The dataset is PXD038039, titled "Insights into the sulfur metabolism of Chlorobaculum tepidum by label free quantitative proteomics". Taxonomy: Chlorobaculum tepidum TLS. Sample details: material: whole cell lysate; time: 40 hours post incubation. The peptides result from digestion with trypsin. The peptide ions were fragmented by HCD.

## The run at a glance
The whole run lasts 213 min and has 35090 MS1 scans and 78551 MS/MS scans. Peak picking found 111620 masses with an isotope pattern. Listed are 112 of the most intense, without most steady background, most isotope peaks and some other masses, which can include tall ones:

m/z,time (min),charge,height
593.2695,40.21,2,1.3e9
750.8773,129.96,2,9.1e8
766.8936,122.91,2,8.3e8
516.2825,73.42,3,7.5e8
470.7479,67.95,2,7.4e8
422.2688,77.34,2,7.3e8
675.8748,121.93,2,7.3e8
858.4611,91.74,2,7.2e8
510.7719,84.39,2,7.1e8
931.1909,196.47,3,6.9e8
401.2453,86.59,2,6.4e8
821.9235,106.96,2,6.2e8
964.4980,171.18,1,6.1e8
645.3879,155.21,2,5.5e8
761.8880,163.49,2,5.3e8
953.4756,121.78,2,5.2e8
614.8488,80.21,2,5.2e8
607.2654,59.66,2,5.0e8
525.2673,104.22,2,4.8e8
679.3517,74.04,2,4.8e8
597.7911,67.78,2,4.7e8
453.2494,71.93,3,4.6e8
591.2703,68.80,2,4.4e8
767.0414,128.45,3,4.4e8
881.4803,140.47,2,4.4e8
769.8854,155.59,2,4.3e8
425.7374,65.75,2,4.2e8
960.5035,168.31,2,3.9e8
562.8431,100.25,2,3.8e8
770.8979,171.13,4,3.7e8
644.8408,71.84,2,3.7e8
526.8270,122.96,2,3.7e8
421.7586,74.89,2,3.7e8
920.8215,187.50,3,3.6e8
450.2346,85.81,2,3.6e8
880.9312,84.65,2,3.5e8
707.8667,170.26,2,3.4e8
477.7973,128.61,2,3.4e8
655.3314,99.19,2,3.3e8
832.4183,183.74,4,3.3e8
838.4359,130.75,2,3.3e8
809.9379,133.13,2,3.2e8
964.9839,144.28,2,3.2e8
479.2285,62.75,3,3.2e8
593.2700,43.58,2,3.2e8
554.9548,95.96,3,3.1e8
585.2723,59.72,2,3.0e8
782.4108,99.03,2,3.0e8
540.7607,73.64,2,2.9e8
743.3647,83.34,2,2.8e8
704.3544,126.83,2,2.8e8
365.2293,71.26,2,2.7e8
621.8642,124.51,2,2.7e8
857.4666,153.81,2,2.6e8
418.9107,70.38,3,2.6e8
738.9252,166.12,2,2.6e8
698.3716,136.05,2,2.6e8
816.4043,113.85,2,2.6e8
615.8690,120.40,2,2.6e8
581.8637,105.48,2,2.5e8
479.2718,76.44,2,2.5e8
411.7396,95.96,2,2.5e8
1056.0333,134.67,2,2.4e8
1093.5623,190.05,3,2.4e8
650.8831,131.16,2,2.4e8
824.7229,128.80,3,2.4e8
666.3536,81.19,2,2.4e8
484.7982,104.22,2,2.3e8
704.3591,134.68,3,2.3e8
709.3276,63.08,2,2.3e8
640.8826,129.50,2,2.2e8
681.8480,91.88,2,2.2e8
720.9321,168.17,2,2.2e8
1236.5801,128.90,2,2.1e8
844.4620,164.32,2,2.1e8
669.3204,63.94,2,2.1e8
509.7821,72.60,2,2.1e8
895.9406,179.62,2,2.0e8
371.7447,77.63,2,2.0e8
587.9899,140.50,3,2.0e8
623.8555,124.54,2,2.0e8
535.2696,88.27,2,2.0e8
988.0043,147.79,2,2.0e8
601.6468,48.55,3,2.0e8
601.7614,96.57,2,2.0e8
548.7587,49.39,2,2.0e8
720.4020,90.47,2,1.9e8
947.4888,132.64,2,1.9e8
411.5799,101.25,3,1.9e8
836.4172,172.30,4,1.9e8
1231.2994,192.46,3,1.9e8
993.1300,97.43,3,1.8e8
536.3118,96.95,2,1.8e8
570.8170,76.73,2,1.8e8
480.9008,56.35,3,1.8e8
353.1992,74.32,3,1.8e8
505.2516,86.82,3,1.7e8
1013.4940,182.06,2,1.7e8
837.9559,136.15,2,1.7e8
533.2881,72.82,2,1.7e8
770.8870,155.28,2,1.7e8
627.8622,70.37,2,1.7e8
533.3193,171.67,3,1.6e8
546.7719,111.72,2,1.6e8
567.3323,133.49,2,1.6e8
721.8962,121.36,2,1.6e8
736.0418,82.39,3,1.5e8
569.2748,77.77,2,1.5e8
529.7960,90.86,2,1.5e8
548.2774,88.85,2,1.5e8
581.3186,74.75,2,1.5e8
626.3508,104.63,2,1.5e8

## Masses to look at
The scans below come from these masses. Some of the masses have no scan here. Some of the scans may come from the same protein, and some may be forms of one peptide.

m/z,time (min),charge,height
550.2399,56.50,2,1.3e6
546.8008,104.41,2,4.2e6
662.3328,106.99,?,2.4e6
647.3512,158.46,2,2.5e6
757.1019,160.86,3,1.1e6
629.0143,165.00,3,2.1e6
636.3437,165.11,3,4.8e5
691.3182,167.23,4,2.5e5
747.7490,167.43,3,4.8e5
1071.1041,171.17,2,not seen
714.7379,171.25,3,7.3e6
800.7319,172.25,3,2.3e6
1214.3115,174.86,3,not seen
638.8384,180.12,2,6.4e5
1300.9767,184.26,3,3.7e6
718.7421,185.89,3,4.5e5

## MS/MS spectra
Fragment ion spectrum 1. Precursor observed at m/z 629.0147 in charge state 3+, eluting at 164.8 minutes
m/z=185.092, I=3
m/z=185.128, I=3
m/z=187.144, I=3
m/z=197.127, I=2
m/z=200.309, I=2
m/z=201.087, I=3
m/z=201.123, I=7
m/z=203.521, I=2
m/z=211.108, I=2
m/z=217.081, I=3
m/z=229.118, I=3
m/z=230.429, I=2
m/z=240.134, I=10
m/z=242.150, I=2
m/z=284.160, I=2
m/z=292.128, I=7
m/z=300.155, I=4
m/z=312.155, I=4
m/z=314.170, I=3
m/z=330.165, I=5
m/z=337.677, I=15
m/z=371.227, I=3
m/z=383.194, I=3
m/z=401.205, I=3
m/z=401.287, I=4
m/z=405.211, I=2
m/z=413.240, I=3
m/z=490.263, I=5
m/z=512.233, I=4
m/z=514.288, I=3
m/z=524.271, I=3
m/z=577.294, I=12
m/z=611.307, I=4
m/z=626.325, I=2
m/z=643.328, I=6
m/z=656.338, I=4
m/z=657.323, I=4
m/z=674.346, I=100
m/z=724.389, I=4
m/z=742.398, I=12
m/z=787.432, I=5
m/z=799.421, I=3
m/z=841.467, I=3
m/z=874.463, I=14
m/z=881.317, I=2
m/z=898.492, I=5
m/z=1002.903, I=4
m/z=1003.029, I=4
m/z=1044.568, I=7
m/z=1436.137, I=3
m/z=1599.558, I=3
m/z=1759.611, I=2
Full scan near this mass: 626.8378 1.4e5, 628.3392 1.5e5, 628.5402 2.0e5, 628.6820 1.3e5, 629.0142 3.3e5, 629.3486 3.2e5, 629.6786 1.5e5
Best candidate: LSELAEVVGLSIPSVSER
Estimated confidence: secure, 98%
Close rivals: n/a
Ions assigned: 490.263 y(4), 577.294 y(5), 674.346 y(6), 337.677 y(6)++, 787.432 y(7), 874.463 y(8), 1044.568 y(10), 201.123 b(2), 330.165 b(3), 514.288 b(5), 643.328 b(6), 742.398 b(7), 841.467 b(8), 898.492 b(9), 656.338 y(6)-H2O, 657.323 y(6)-NH3, 312.155 b(3)-H2O, 724.389 b(7)-H2O, 185.092 PS internal, 185.128 LA internal, 201.087 AE internal, 211.108 EV-H2O internal, 217.081 SE internal, 229.118 EV internal, 284.160 PSV internal, 300.155 AEV internal, 314.170 ELA internal, 371.227 GLSI internal, 401.205 SELA internal, 413.240 LAEV internal

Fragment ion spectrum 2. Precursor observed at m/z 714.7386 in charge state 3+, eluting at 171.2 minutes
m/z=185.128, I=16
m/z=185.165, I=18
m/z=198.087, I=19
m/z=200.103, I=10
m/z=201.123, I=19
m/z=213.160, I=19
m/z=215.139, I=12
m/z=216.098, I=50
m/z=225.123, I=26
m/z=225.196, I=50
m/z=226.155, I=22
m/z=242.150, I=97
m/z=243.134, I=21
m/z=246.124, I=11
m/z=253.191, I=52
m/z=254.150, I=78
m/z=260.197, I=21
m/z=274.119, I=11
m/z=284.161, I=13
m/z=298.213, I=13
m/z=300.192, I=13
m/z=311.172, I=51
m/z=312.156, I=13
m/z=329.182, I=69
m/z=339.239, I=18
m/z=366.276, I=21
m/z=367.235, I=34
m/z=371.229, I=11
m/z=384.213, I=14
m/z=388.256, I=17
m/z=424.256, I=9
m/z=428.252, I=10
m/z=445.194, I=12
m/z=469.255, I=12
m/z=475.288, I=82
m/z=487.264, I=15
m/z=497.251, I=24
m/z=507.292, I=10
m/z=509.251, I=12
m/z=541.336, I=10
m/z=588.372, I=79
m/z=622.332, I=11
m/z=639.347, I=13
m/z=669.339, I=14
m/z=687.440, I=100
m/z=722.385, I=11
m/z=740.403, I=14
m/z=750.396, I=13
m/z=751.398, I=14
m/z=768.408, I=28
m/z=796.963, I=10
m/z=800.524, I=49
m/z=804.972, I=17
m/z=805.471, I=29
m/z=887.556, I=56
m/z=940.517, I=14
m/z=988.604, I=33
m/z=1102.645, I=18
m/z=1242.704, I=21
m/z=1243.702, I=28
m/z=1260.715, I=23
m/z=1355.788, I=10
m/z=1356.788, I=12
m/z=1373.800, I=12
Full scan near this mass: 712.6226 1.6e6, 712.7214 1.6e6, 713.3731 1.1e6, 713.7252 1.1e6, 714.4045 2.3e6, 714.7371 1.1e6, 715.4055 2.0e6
Best candidate: IQSWPGVLGTNTSIVLSQLK at M+1
Estimated confidence: secure, 99%
Close rivals: n/a
Ions assigned: 260.197 y(2), 388.256 y(3), 475.288 y(4), 588.372 y(5), 687.440 y(6), 800.524 y(7), 887.556 y(8), 988.604 y(9), 1102.645 y(10), 1260.715 y(12), 1373.800 y(13), 242.150 b(2), 329.182 b(3), 669.339 b(6), 768.408 b(7), 371.229 y(3)-NH3, 1242.704 y(12)-H2O, 1355.788 y(13)-H2O, 804.972 y(16)-H2O++, 225.123 b(2)-NH3, 311.172 b(3)-H2O, 312.156 b(3)-NH3, 497.251 b(4)-H2O, 750.396 b(7)-H2O, 185.165 VL-CO internal, 198.087 QS-H2O internal, 201.123 SI internal, 213.160 VL internal, 216.098 QS internal, 246.124 SW-CO internal, 254.150 PGV internal, 274.119 SW internal, 300.192 SIV internal, 367.235 PGVL internal, 424.256 PGVLG internal, 428.252 VLSQ internal, 751.398 b(7)-H2O 13C, 805.471 y(16)-H2O++ 13C, 1243.702 y(12)-H2O 13C, 1356.788 y(13)-H2O 13C

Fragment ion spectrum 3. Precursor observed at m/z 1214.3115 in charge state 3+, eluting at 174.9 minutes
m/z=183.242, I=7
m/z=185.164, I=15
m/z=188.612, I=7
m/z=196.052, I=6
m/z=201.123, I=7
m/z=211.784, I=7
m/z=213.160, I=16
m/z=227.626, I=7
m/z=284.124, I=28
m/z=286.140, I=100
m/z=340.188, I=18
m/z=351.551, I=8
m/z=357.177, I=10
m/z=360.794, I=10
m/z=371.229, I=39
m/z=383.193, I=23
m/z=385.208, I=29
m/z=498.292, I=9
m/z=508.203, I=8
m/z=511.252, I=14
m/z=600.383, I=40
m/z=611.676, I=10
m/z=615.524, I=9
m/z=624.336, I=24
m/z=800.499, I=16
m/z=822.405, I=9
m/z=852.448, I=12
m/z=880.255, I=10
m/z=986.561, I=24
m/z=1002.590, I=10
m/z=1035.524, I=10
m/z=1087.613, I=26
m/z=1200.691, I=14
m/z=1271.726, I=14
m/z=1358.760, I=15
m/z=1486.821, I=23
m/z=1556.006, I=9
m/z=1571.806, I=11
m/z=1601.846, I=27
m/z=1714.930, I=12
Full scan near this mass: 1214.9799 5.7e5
Best candidate: none found
Seems to contain ions of: IGDIVPADVQLLDGDYLQIDQSALTGESLPVTRK (3+, m/z 1213.98): 286.140 b(3), 498.292 b(5), 600.383 y(5), 800.499 y(7), 986.561 y(9), 1087.613 y(10), 1200.691 y(11), 1271.726 y(12), 1358.760 y(13), 1486.821 y(14), 1601.846 y(15), 1714.930 y(16)

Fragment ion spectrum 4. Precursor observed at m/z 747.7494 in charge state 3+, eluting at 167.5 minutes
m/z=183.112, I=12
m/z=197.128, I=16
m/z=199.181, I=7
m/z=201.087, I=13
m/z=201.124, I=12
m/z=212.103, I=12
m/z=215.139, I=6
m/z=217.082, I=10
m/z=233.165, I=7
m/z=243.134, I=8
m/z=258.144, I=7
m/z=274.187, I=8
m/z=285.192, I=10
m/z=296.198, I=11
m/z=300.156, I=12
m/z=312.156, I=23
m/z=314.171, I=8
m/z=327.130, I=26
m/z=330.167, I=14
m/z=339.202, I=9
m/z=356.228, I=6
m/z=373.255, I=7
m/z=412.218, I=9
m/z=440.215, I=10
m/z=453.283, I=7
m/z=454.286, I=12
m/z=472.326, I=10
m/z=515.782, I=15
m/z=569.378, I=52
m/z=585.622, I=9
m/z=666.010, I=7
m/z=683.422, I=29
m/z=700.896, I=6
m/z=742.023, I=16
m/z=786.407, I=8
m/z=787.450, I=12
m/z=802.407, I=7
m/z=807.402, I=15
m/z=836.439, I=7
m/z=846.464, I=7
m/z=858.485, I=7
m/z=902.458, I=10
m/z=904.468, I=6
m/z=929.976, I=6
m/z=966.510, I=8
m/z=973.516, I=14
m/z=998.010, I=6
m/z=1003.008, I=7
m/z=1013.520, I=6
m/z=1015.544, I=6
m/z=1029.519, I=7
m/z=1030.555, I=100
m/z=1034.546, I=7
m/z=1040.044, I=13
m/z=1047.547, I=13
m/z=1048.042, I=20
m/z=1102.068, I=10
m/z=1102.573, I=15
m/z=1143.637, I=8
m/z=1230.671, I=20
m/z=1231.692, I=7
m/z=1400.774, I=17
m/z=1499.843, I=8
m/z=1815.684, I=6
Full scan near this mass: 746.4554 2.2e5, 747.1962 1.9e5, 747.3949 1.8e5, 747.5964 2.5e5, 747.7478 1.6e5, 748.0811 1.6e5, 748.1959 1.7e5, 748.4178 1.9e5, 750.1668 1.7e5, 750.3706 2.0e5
Relative to scan 1, the neutral mass is about 356.20 Da heavier. Shared peaks include scan 1's b(2) and b(3). Moved by the same mass, divided by the ion's charge: that scan's y(4) to 846.464 (y(7) here), y(6) to 1030.555 (y(9) here), y(6)++ to 515.782 (y(9)++ here), y(7) to 1143.637 (y(10) here), y(8) to 1230.671 (y(11) here).
Best candidate: LSELAEVVGLSIPSVSERLDK
Estimated confidence: probable, 90%
Close rivals: n/a
Ions assigned: 846.464 y(7), 1030.555 y(9), 515.782 y(9)++, 1143.637 y(10), 1230.671 y(11), 1400.774 y(13), 700.896 y(13)++, 1499.843 y(14), 201.124 b(2), 330.167 b(3), 1013.520 y(9)-NH3, 183.112 b(2)-H2O, 312.156 b(3)-H2O, 258.144 GLS internal, 300.156 AEV internal, 314.171 ELA internal
Probable second peptide in the scan: TRPELAM(+15.99)VDSDKGITNLHVPNDIIIDASMPVVVR (5+, m/z 747.19): 274.187 y(2), 373.255 y(3), 472.326 y(4), 569.378 y(5), 787.450 y(7), 858.485 y(8), 973.516 y(9)

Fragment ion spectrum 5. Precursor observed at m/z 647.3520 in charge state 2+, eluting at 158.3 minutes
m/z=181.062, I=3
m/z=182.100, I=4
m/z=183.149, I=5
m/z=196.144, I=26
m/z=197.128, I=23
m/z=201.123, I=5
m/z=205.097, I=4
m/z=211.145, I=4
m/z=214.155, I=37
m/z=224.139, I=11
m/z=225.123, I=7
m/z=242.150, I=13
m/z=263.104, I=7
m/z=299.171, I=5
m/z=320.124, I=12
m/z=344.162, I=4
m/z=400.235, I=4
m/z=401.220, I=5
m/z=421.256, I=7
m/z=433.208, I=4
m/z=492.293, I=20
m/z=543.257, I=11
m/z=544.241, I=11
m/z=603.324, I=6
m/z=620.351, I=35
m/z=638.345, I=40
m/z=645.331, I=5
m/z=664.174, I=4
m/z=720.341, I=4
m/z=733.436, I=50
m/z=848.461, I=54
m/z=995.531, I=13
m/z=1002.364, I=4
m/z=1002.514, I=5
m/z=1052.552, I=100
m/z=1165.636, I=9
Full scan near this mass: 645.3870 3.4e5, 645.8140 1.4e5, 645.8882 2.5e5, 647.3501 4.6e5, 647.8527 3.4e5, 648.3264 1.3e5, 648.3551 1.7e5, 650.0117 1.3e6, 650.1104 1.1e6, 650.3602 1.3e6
Best candidate: QLGFDIQAFVR
Estimated confidence: secure, 99%
Close rivals: n/a
Ions assigned: 421.256 y(3), 492.293 y(4), 620.351 y(5), 733.436 y(6), 848.461 y(7), 995.531 y(8), 1052.552 y(9), 1165.636 y(10), 242.150 b(2), 299.171 b(3), 603.324 y(5)-NH3, 224.139 b(2)-H2O, 225.123 b(2)-NH3, 543.257 b(5)-H2O, 544.241 b(5)-NH3, 1002.514 b(9)-H2O, 214.155 a(2), 638.345 prec-H2O++, 205.097 GF internal, 263.104 FD internal, 320.124 GFD internal, 433.208 LGFD internal

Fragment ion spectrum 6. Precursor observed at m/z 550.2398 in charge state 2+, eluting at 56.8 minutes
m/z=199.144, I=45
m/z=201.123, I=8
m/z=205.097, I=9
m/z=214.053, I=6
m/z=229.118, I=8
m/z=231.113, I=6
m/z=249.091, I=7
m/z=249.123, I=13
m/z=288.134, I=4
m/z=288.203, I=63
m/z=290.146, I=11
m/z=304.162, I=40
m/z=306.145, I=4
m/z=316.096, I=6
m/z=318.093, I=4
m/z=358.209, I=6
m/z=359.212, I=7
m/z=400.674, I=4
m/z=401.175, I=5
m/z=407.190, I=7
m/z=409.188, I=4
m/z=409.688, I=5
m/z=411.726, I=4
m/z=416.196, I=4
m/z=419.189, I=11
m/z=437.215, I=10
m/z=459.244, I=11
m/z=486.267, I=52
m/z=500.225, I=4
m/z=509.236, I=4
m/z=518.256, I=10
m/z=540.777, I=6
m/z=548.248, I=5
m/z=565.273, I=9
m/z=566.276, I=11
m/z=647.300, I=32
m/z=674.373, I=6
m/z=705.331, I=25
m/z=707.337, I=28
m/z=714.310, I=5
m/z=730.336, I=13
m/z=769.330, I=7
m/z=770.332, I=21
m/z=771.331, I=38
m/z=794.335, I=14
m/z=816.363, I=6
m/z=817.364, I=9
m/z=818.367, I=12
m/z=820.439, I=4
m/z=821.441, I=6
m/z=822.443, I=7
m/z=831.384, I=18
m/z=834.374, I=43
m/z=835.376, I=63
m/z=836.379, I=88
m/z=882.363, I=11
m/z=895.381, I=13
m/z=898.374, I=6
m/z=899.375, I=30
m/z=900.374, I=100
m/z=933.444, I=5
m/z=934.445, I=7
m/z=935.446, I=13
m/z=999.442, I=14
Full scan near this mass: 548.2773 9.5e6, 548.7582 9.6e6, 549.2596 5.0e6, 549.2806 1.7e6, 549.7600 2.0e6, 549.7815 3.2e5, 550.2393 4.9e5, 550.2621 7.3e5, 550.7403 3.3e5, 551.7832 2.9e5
Best candidate: GFTM(+15.99)EVDER
Estimated confidence: probable, 90%
Close rivals: n/a
Ions assigned: 304.162 y(2), 419.189 y(3), 518.256 y(4), 647.300 y(5), 794.335 y(6), 895.381 y(7), 205.097 b(2), 306.145 b(3), 401.175 y(3)-H2O, 730.336 y(6)-CH4SO, 831.384 y(7)-CH4SO, 288.134 b(3)-H2O
Probable second peptide in the scan: VVEGM(+15.99)QFDR (2+, m/z 548.76): 199.144 b(2), 290.146 y(2), 437.215 y(3), 565.273 y(4), 769.330 y(6), 898.374 y(7)

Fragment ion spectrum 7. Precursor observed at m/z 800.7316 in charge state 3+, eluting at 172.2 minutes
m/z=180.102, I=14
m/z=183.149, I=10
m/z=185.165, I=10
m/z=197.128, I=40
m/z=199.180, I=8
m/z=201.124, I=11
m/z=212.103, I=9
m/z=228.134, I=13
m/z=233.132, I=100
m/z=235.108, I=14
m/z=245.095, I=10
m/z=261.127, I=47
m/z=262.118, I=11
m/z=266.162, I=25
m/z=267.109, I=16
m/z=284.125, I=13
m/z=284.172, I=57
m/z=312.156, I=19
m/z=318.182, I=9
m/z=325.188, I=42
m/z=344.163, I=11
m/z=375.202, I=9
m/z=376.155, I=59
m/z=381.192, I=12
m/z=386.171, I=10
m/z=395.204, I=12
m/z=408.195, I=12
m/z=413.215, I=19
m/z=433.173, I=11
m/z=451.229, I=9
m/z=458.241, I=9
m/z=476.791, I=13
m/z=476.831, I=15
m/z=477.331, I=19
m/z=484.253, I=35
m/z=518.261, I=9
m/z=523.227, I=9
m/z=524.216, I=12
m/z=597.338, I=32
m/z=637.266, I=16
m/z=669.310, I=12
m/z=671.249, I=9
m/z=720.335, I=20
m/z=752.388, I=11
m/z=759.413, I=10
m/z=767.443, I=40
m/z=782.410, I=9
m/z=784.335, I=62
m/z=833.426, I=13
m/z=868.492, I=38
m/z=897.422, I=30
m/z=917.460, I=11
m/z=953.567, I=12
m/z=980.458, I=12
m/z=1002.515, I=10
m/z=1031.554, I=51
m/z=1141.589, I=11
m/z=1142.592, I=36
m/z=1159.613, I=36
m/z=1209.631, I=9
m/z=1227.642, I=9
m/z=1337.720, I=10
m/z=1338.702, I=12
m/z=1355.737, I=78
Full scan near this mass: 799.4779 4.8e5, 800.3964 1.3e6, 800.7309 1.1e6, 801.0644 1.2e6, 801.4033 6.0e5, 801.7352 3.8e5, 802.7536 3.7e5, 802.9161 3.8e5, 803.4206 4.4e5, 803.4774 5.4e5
Best candidate: no reliable match
Seems to contain ions of: M(+15.99)IDFGGFLM(+15.99)PVQYTGIIAEHK (3+, m/z 800.39): 261.127 b(2), 284.172 y(2), 376.155 b(3), 413.215 y(3), 484.253 y(4), 597.338 y(5), 637.266 b(6), 767.443 y(7), 784.335 b(7), 868.492 y(8), 897.422 b(8), 1031.554 y(9), 1159.613 y(10), 1355.737 y(12)

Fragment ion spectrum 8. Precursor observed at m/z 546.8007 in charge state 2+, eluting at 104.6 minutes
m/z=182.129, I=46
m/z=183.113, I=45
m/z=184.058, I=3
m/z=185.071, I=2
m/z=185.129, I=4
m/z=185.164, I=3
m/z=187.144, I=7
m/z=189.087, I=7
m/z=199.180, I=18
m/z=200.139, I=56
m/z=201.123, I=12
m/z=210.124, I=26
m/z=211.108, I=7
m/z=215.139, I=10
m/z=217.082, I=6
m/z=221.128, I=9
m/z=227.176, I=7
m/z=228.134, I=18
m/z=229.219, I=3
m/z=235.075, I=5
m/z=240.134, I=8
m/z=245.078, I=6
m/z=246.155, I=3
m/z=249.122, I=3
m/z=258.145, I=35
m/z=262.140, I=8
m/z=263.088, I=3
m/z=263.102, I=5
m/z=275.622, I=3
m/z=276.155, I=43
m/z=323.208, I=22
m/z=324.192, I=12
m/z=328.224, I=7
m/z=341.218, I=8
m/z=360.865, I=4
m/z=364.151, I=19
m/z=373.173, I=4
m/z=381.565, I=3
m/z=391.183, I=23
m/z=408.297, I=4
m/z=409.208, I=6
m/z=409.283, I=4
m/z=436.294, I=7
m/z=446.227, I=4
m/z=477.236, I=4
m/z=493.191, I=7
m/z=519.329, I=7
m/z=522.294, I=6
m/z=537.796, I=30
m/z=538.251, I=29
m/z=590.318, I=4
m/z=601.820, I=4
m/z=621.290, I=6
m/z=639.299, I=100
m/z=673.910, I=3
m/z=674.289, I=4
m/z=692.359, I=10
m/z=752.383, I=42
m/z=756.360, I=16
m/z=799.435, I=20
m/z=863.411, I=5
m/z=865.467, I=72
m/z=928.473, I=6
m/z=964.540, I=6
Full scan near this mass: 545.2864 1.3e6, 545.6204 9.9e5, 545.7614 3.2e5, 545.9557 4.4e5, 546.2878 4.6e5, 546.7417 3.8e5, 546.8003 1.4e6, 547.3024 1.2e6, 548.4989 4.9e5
Best candidate: QVLITFDEK
Estimated confidence: secure, 99%
Close rivals: n/a
Ions assigned: 276.155 y(2), 391.183 y(3), 538.251 y(4), 639.299 y(5), 752.383 y(6), 865.467 y(7), 964.540 y(8), 228.134 b(2), 341.218 b(3), 258.145 y(2)-H2O, 373.173 y(3)-H2O, 621.290 y(5)-H2O, 210.124 b(2)-H2O, 211.108 b(2)-NH3, 323.208 b(3)-H2O, 324.192 b(3)-NH3, 436.294 b(4)-H2O, 799.435 b(7)-H2O, 928.473 b(8)-H2O, 200.139 a(2), 537.796 prec-H2O++, 187.144 IT-CO internal, 199.180 LI-CO internal, 215.139 IT internal, 217.082 DE-CO internal, 221.128 TF-CO internal, 227.176 LI internal, 245.078 DE internal, 249.122 TF internal, 263.102 FD internal, 328.224 LIT internal, 364.151 TFD internal, 477.236 ITFD internal, 493.191 TFDE internal

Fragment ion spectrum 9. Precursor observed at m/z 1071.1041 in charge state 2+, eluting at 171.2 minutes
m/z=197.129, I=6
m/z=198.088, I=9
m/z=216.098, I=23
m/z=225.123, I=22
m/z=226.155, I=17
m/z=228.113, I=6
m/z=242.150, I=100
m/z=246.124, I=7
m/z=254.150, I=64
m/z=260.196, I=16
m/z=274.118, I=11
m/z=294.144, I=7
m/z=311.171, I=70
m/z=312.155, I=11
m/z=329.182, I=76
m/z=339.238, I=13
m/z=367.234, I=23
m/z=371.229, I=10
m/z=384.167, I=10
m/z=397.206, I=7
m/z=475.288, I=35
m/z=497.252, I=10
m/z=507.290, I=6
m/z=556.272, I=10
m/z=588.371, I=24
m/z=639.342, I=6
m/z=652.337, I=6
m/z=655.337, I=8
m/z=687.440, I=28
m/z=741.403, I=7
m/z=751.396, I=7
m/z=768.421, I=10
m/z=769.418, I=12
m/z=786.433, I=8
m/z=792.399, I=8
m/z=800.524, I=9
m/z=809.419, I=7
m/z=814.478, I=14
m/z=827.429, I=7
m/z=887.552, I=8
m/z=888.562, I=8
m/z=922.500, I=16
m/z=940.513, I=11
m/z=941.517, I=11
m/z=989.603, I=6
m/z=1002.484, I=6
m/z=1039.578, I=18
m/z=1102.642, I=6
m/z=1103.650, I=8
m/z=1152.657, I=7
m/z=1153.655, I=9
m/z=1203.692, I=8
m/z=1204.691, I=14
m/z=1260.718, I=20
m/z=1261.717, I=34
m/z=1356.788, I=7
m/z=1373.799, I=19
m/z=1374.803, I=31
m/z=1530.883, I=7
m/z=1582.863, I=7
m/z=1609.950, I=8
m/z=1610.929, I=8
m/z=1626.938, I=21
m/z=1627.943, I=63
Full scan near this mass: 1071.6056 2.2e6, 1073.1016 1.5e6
Best candidate: IQSWPGVLGTNTSIVLSQLK
Estimated confidence: secure, 99%
Close rivals: n/a
Ions assigned: 260.196 y(2), 475.288 y(4), 588.371 y(5), 687.440 y(6), 800.524 y(7), 887.552 y(8), 1102.642 y(10), 1203.692 y(11), 1260.718 y(12), 1373.799 y(13), 1626.938 y(16), 242.150 b(2), 329.182 b(3), 371.229 y(3)-NH3, 941.517 y(18)-H2O++, 225.123 b(2)-NH3, 311.171 b(3)-H2O, 312.155 b(3)-NH3, 497.252 b(4)-H2O, 198.088 QS-H2O internal, 216.098 QS internal, 246.124 SW-CO internal, 254.150 PGV internal, 274.118 SW internal, 367.234 PGVL internal, 888.562 y(8) 13C, 1103.650 y(10) 13C, 1374.803 y(13) 13C

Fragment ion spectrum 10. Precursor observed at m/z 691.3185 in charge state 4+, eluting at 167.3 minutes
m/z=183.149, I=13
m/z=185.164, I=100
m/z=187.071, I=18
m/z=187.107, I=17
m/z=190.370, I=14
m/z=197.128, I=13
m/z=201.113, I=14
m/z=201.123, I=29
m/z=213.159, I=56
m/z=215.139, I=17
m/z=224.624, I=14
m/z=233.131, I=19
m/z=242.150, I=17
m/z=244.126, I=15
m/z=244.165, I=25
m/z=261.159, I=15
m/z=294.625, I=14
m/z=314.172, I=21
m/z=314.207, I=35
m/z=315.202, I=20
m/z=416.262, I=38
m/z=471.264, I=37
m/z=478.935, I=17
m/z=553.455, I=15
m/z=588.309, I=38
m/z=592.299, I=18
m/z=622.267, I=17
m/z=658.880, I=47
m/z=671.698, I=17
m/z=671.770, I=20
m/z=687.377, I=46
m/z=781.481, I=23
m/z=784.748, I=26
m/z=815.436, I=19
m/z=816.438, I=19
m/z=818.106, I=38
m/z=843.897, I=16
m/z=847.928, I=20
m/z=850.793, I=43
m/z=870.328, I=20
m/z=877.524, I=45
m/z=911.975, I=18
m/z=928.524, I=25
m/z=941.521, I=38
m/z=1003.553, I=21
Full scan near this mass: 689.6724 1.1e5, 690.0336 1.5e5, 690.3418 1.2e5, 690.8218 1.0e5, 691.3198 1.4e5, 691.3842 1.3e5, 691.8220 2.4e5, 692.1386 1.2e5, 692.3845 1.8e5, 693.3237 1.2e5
Best candidate: no reliable match

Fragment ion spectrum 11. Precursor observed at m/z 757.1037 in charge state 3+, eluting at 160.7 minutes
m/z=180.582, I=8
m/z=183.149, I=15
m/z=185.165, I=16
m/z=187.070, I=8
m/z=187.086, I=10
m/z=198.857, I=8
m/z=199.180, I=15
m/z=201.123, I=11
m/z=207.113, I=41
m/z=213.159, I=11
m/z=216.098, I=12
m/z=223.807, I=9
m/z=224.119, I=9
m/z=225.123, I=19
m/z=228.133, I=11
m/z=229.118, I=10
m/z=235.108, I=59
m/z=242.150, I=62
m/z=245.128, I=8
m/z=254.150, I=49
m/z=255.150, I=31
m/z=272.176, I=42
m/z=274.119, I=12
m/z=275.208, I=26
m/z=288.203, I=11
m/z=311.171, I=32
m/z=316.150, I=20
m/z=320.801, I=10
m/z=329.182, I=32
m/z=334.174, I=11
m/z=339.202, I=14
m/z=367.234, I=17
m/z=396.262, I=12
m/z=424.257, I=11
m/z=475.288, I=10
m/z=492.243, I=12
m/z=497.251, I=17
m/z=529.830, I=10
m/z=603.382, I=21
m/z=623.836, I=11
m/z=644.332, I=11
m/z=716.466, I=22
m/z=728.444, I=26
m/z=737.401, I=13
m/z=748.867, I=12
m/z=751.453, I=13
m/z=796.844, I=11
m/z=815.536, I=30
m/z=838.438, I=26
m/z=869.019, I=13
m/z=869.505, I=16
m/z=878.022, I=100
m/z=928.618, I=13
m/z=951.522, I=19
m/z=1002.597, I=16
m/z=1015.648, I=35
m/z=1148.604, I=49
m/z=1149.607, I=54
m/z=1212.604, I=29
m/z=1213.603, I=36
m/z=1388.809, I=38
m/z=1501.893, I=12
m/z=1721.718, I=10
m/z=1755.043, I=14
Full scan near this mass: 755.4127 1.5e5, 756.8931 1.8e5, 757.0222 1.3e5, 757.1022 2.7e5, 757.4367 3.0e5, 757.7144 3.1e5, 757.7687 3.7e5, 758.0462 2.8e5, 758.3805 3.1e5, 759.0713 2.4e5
Compared with scan 9, this peptide measures about 128.10 Da heavier. Recurring here: that scan's b(2) and b(3). Shifted by that mass: that scan's y(4) to 603.382 (y(5) here), y(5) to 716.466 (y(6) here), y(6) to 815.536 (y(7) here), y(7) to 928.618 (y(8) here), y(8) to 1015.648 (y(9) here).
Best candidate: IQSWPGVLGTNTSIVLSQLKK
Estimated confidence: secure, 99%
Close rivals: n/a
Ions assigned: 275.208 y(2), 603.382 y(5), 716.466 y(6), 815.536 y(7), 928.618 y(8), 1015.648 y(9), 1388.809 y(13), 1501.893 y(14), 751.453 y(14)++, 1755.043 y(17), 878.022 y(17)++, 242.150 b(2), 329.182 b(3), 869.019 y(17)-H2O++, 869.505 y(17)-NH3++, 225.123 b(2)-NH3, 311.171 b(3)-H2O, 497.251 b(4)-H2O, 254.150 PGV internal, 367.234 PGVL internal, 424.257 PGVLG internal

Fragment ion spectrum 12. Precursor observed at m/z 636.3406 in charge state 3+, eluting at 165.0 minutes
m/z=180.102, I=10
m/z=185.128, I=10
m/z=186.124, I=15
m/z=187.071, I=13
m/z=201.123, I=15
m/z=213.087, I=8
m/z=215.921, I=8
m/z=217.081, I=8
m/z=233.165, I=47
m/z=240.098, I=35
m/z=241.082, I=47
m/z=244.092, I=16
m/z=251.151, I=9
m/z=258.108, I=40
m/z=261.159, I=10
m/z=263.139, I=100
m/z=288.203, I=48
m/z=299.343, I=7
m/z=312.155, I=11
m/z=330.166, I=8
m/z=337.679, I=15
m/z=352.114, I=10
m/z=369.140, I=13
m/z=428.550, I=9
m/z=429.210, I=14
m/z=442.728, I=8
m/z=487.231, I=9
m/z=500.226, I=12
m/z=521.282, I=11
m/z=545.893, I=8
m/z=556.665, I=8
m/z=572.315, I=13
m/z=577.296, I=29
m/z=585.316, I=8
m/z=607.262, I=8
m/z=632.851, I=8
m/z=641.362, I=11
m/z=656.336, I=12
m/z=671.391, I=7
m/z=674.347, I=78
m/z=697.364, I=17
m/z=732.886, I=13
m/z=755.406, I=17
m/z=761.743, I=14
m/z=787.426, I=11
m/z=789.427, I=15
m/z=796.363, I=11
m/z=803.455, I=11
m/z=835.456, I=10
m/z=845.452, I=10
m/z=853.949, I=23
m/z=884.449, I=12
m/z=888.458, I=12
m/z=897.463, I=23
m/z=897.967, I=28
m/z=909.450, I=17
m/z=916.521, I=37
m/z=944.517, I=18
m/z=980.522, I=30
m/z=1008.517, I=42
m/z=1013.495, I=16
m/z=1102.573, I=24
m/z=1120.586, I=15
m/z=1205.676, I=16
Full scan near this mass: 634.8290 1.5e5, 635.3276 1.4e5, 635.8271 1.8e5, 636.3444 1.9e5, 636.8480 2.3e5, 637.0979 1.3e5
Relative to scan 1, this peptide measures about 21.98 Da heavier. Shared peaks include that scan's b(2), b(3), y(5), y(6), y(6)++ and y(7).
Best candidate: LSELAEVVGLSIPSVSER + a sodium ion in place of a proton (+21.982 Da) (site open)
Estimated confidence: probable, 90%
Close rivals: n/a
Ions assigned: 577.296 y(5), 674.347 y(6), 337.679 y(6)++, 787.426 y(7), 572.315 y(11)++, 697.364 y(13)++, 732.886 y(14)++, 789.427 y(15)++, 853.949 y(16)++, 897.463 y(17)++, 201.123 b(2), 330.166 b(3), 1120.586 b(11), 656.336 y(6)-H2O, 888.458 y(17)-H2O++, 312.155 b(3)-H2O, 1102.573 b(11)-H2O, 897.967 y(17)++ 13C

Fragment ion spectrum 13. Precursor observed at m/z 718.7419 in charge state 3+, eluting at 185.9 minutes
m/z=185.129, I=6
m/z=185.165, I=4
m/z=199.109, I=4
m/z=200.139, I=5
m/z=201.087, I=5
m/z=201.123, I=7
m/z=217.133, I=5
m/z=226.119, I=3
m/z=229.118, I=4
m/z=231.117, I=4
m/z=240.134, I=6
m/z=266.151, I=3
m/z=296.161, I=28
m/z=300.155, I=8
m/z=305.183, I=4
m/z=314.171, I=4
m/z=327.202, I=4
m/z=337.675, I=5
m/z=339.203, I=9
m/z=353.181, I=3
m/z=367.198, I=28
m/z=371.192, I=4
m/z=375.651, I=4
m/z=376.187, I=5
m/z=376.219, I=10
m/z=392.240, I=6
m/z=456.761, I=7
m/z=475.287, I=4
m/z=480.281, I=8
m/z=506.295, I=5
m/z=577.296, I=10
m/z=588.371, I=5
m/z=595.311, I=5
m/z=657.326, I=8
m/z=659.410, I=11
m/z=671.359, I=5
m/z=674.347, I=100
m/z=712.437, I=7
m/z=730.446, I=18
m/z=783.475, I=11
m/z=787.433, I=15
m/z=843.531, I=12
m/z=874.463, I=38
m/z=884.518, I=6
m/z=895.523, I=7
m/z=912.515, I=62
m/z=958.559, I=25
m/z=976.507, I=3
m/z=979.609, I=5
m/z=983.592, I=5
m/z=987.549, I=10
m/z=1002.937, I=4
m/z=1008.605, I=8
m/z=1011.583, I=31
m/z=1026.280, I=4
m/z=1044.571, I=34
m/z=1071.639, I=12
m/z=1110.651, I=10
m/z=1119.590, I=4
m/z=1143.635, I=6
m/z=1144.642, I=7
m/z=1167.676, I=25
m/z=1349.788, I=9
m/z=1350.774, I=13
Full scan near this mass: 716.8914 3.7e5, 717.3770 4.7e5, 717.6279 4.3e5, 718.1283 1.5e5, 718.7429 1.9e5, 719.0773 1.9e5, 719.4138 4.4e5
Relative to scan 1, this peptide measures about 269.18 Da heavier. The peaks in common include that scan's y(5), y(6), y(6)++, y(7), y(8) and y(10). Moved by the same mass: scan 1's b(5) to 783.475 (b(7) here), b(6) to 912.515 (b(8) here), b(7) to 1011.583 (b(9) here), b(8) to 1110.651 (b(10) here), b(9) to 1167.676 (b(11) here).
Best candidate: IRLSELAEVVGLSIPSVSER
Estimated confidence: secure, 99%
Close rivals: n/a
Ions assigned: 577.296 y(5), 674.347 y(6), 337.675 y(6)++, 787.433 y(7), 874.463 y(8), 987.549 y(9), 1044.571 y(10), 1143.635 y(11), 712.437 b(6), 783.475 b(7), 392.240 b(7)++, 912.515 b(8), 456.761 b(8)++, 1011.583 b(9), 506.295 b(9)++, 1110.651 b(10), 1167.676 b(11), 657.326 y(6)-NH3, 1349.788 b(13)-H2O, 1350.774 b(13)-NH3, 884.518 a(8), 983.592 a(9), 185.129 LA internal, 201.087 AE internal, 201.123 LS internal, 229.118 EV internal, 296.161 ELA-H2O internal, 300.155 AEV internal, 314.171 ELA internal, 371.192 PSVS internal, 1144.642 y(11) 13C

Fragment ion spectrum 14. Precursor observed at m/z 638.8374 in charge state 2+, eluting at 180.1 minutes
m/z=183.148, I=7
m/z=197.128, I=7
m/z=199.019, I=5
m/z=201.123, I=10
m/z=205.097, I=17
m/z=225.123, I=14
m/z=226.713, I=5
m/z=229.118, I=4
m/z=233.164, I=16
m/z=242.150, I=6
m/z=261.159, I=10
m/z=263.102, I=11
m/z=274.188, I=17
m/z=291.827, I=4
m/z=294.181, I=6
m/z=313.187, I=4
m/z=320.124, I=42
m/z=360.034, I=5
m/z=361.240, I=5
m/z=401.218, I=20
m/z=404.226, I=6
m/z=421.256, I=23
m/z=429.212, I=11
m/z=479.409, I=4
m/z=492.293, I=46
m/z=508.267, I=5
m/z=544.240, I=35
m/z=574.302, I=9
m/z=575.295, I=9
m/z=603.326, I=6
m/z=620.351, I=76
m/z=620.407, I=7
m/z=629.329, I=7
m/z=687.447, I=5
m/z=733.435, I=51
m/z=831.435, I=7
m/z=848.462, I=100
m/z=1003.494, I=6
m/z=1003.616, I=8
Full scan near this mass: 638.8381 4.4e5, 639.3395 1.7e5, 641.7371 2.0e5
Against scan 5, this peptide measures about 17.03 Da lighter. The peaks in common include scan 5's y(3), y(4), y(5), y(6) and y(7). Shifted by that mass: that scan's b(2) to 225.123.
Best candidate: (-17.03)-QLGFDIQAFVR
Estimated confidence: secure, 99%
Close rivals: n/a
Ions assigned: 274.188 y(2), 421.256 y(3), 492.293 y(4), 620.351 y(5), 733.435 y(6), 848.462 y(7), 225.123 b(2), 429.212 b(4), 544.240 b(5), 1003.494 b(9), 404.226 y(3)-NH3, 603.326 y(5)-NH3, 831.435 y(7)-NH3, 197.128 a(2), 401.218 a(4), 201.123 DI-CO internal, 205.097 GF internal, 229.118 DI internal, 242.150 IQ internal, 263.102 FD internal, 313.187 IQA internal, 320.124 GFD internal

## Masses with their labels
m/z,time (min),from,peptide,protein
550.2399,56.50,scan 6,GFTM(+15.99)EVDER,"Transcriptional regulator, AsnC family (Q8KCK3)"
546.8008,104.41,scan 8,QVLITFDEK,"Transcriptional regulator, AsnC family (Q8KCK3)"
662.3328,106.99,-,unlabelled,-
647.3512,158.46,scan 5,QLGFDIQAFVR,"Transcriptional regulator, AsnC family (Q8KCK3)"
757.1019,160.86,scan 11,IQSWPGVLGTNTSIVLSQLKK,"Transcriptional regulator, AsnC family (Q8KCK3)"
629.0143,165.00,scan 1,LSELAEVVGLSIPSVSER,"Transcriptional regulator, AsnC family (Q8KCK3)"
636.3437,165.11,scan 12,LSELAEVVGLSIPSVSER with a sodium ion in place of a proton (+21.982 Da) (unlocalised),"Transcriptional regulator, AsnC family (Q8KCK3)"
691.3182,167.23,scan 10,unlabelled,-
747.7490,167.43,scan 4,LSELAEVVGLSIPSVSERLDK,"Transcriptional regulator, AsnC family (Q8KCK3)"
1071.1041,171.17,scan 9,IQSWPGVLGTNTSIVLSQLK,"Transcriptional regulator, AsnC family (Q8KCK3)"
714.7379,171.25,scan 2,IQSWPGVLGTNTSIVLSQLK at M+1,"Transcriptional regulator, AsnC family (Q8KCK3)"
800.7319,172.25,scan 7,unlabelled,-
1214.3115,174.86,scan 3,unlabelled,-
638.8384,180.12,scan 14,(-17.03)-QLGFDIQAFVR,"Transcriptional regulator, AsnC family (Q8KCK3)"
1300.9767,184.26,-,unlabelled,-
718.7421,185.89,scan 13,IRLSELAEVVGLSIPSVSER,"Transcriptional regulator, AsnC family (Q8KCK3)"

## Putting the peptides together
- Scans 1, 2, 4, 5, 6, 8, 9, 11, 12, 13 and 14: 8 peptides of Transcriptional regulator, AsnC family (CT1412, Q8KCK3). These scans cover residues 22-44, 53-72, 125-145 and 162-170 of its 174 residues.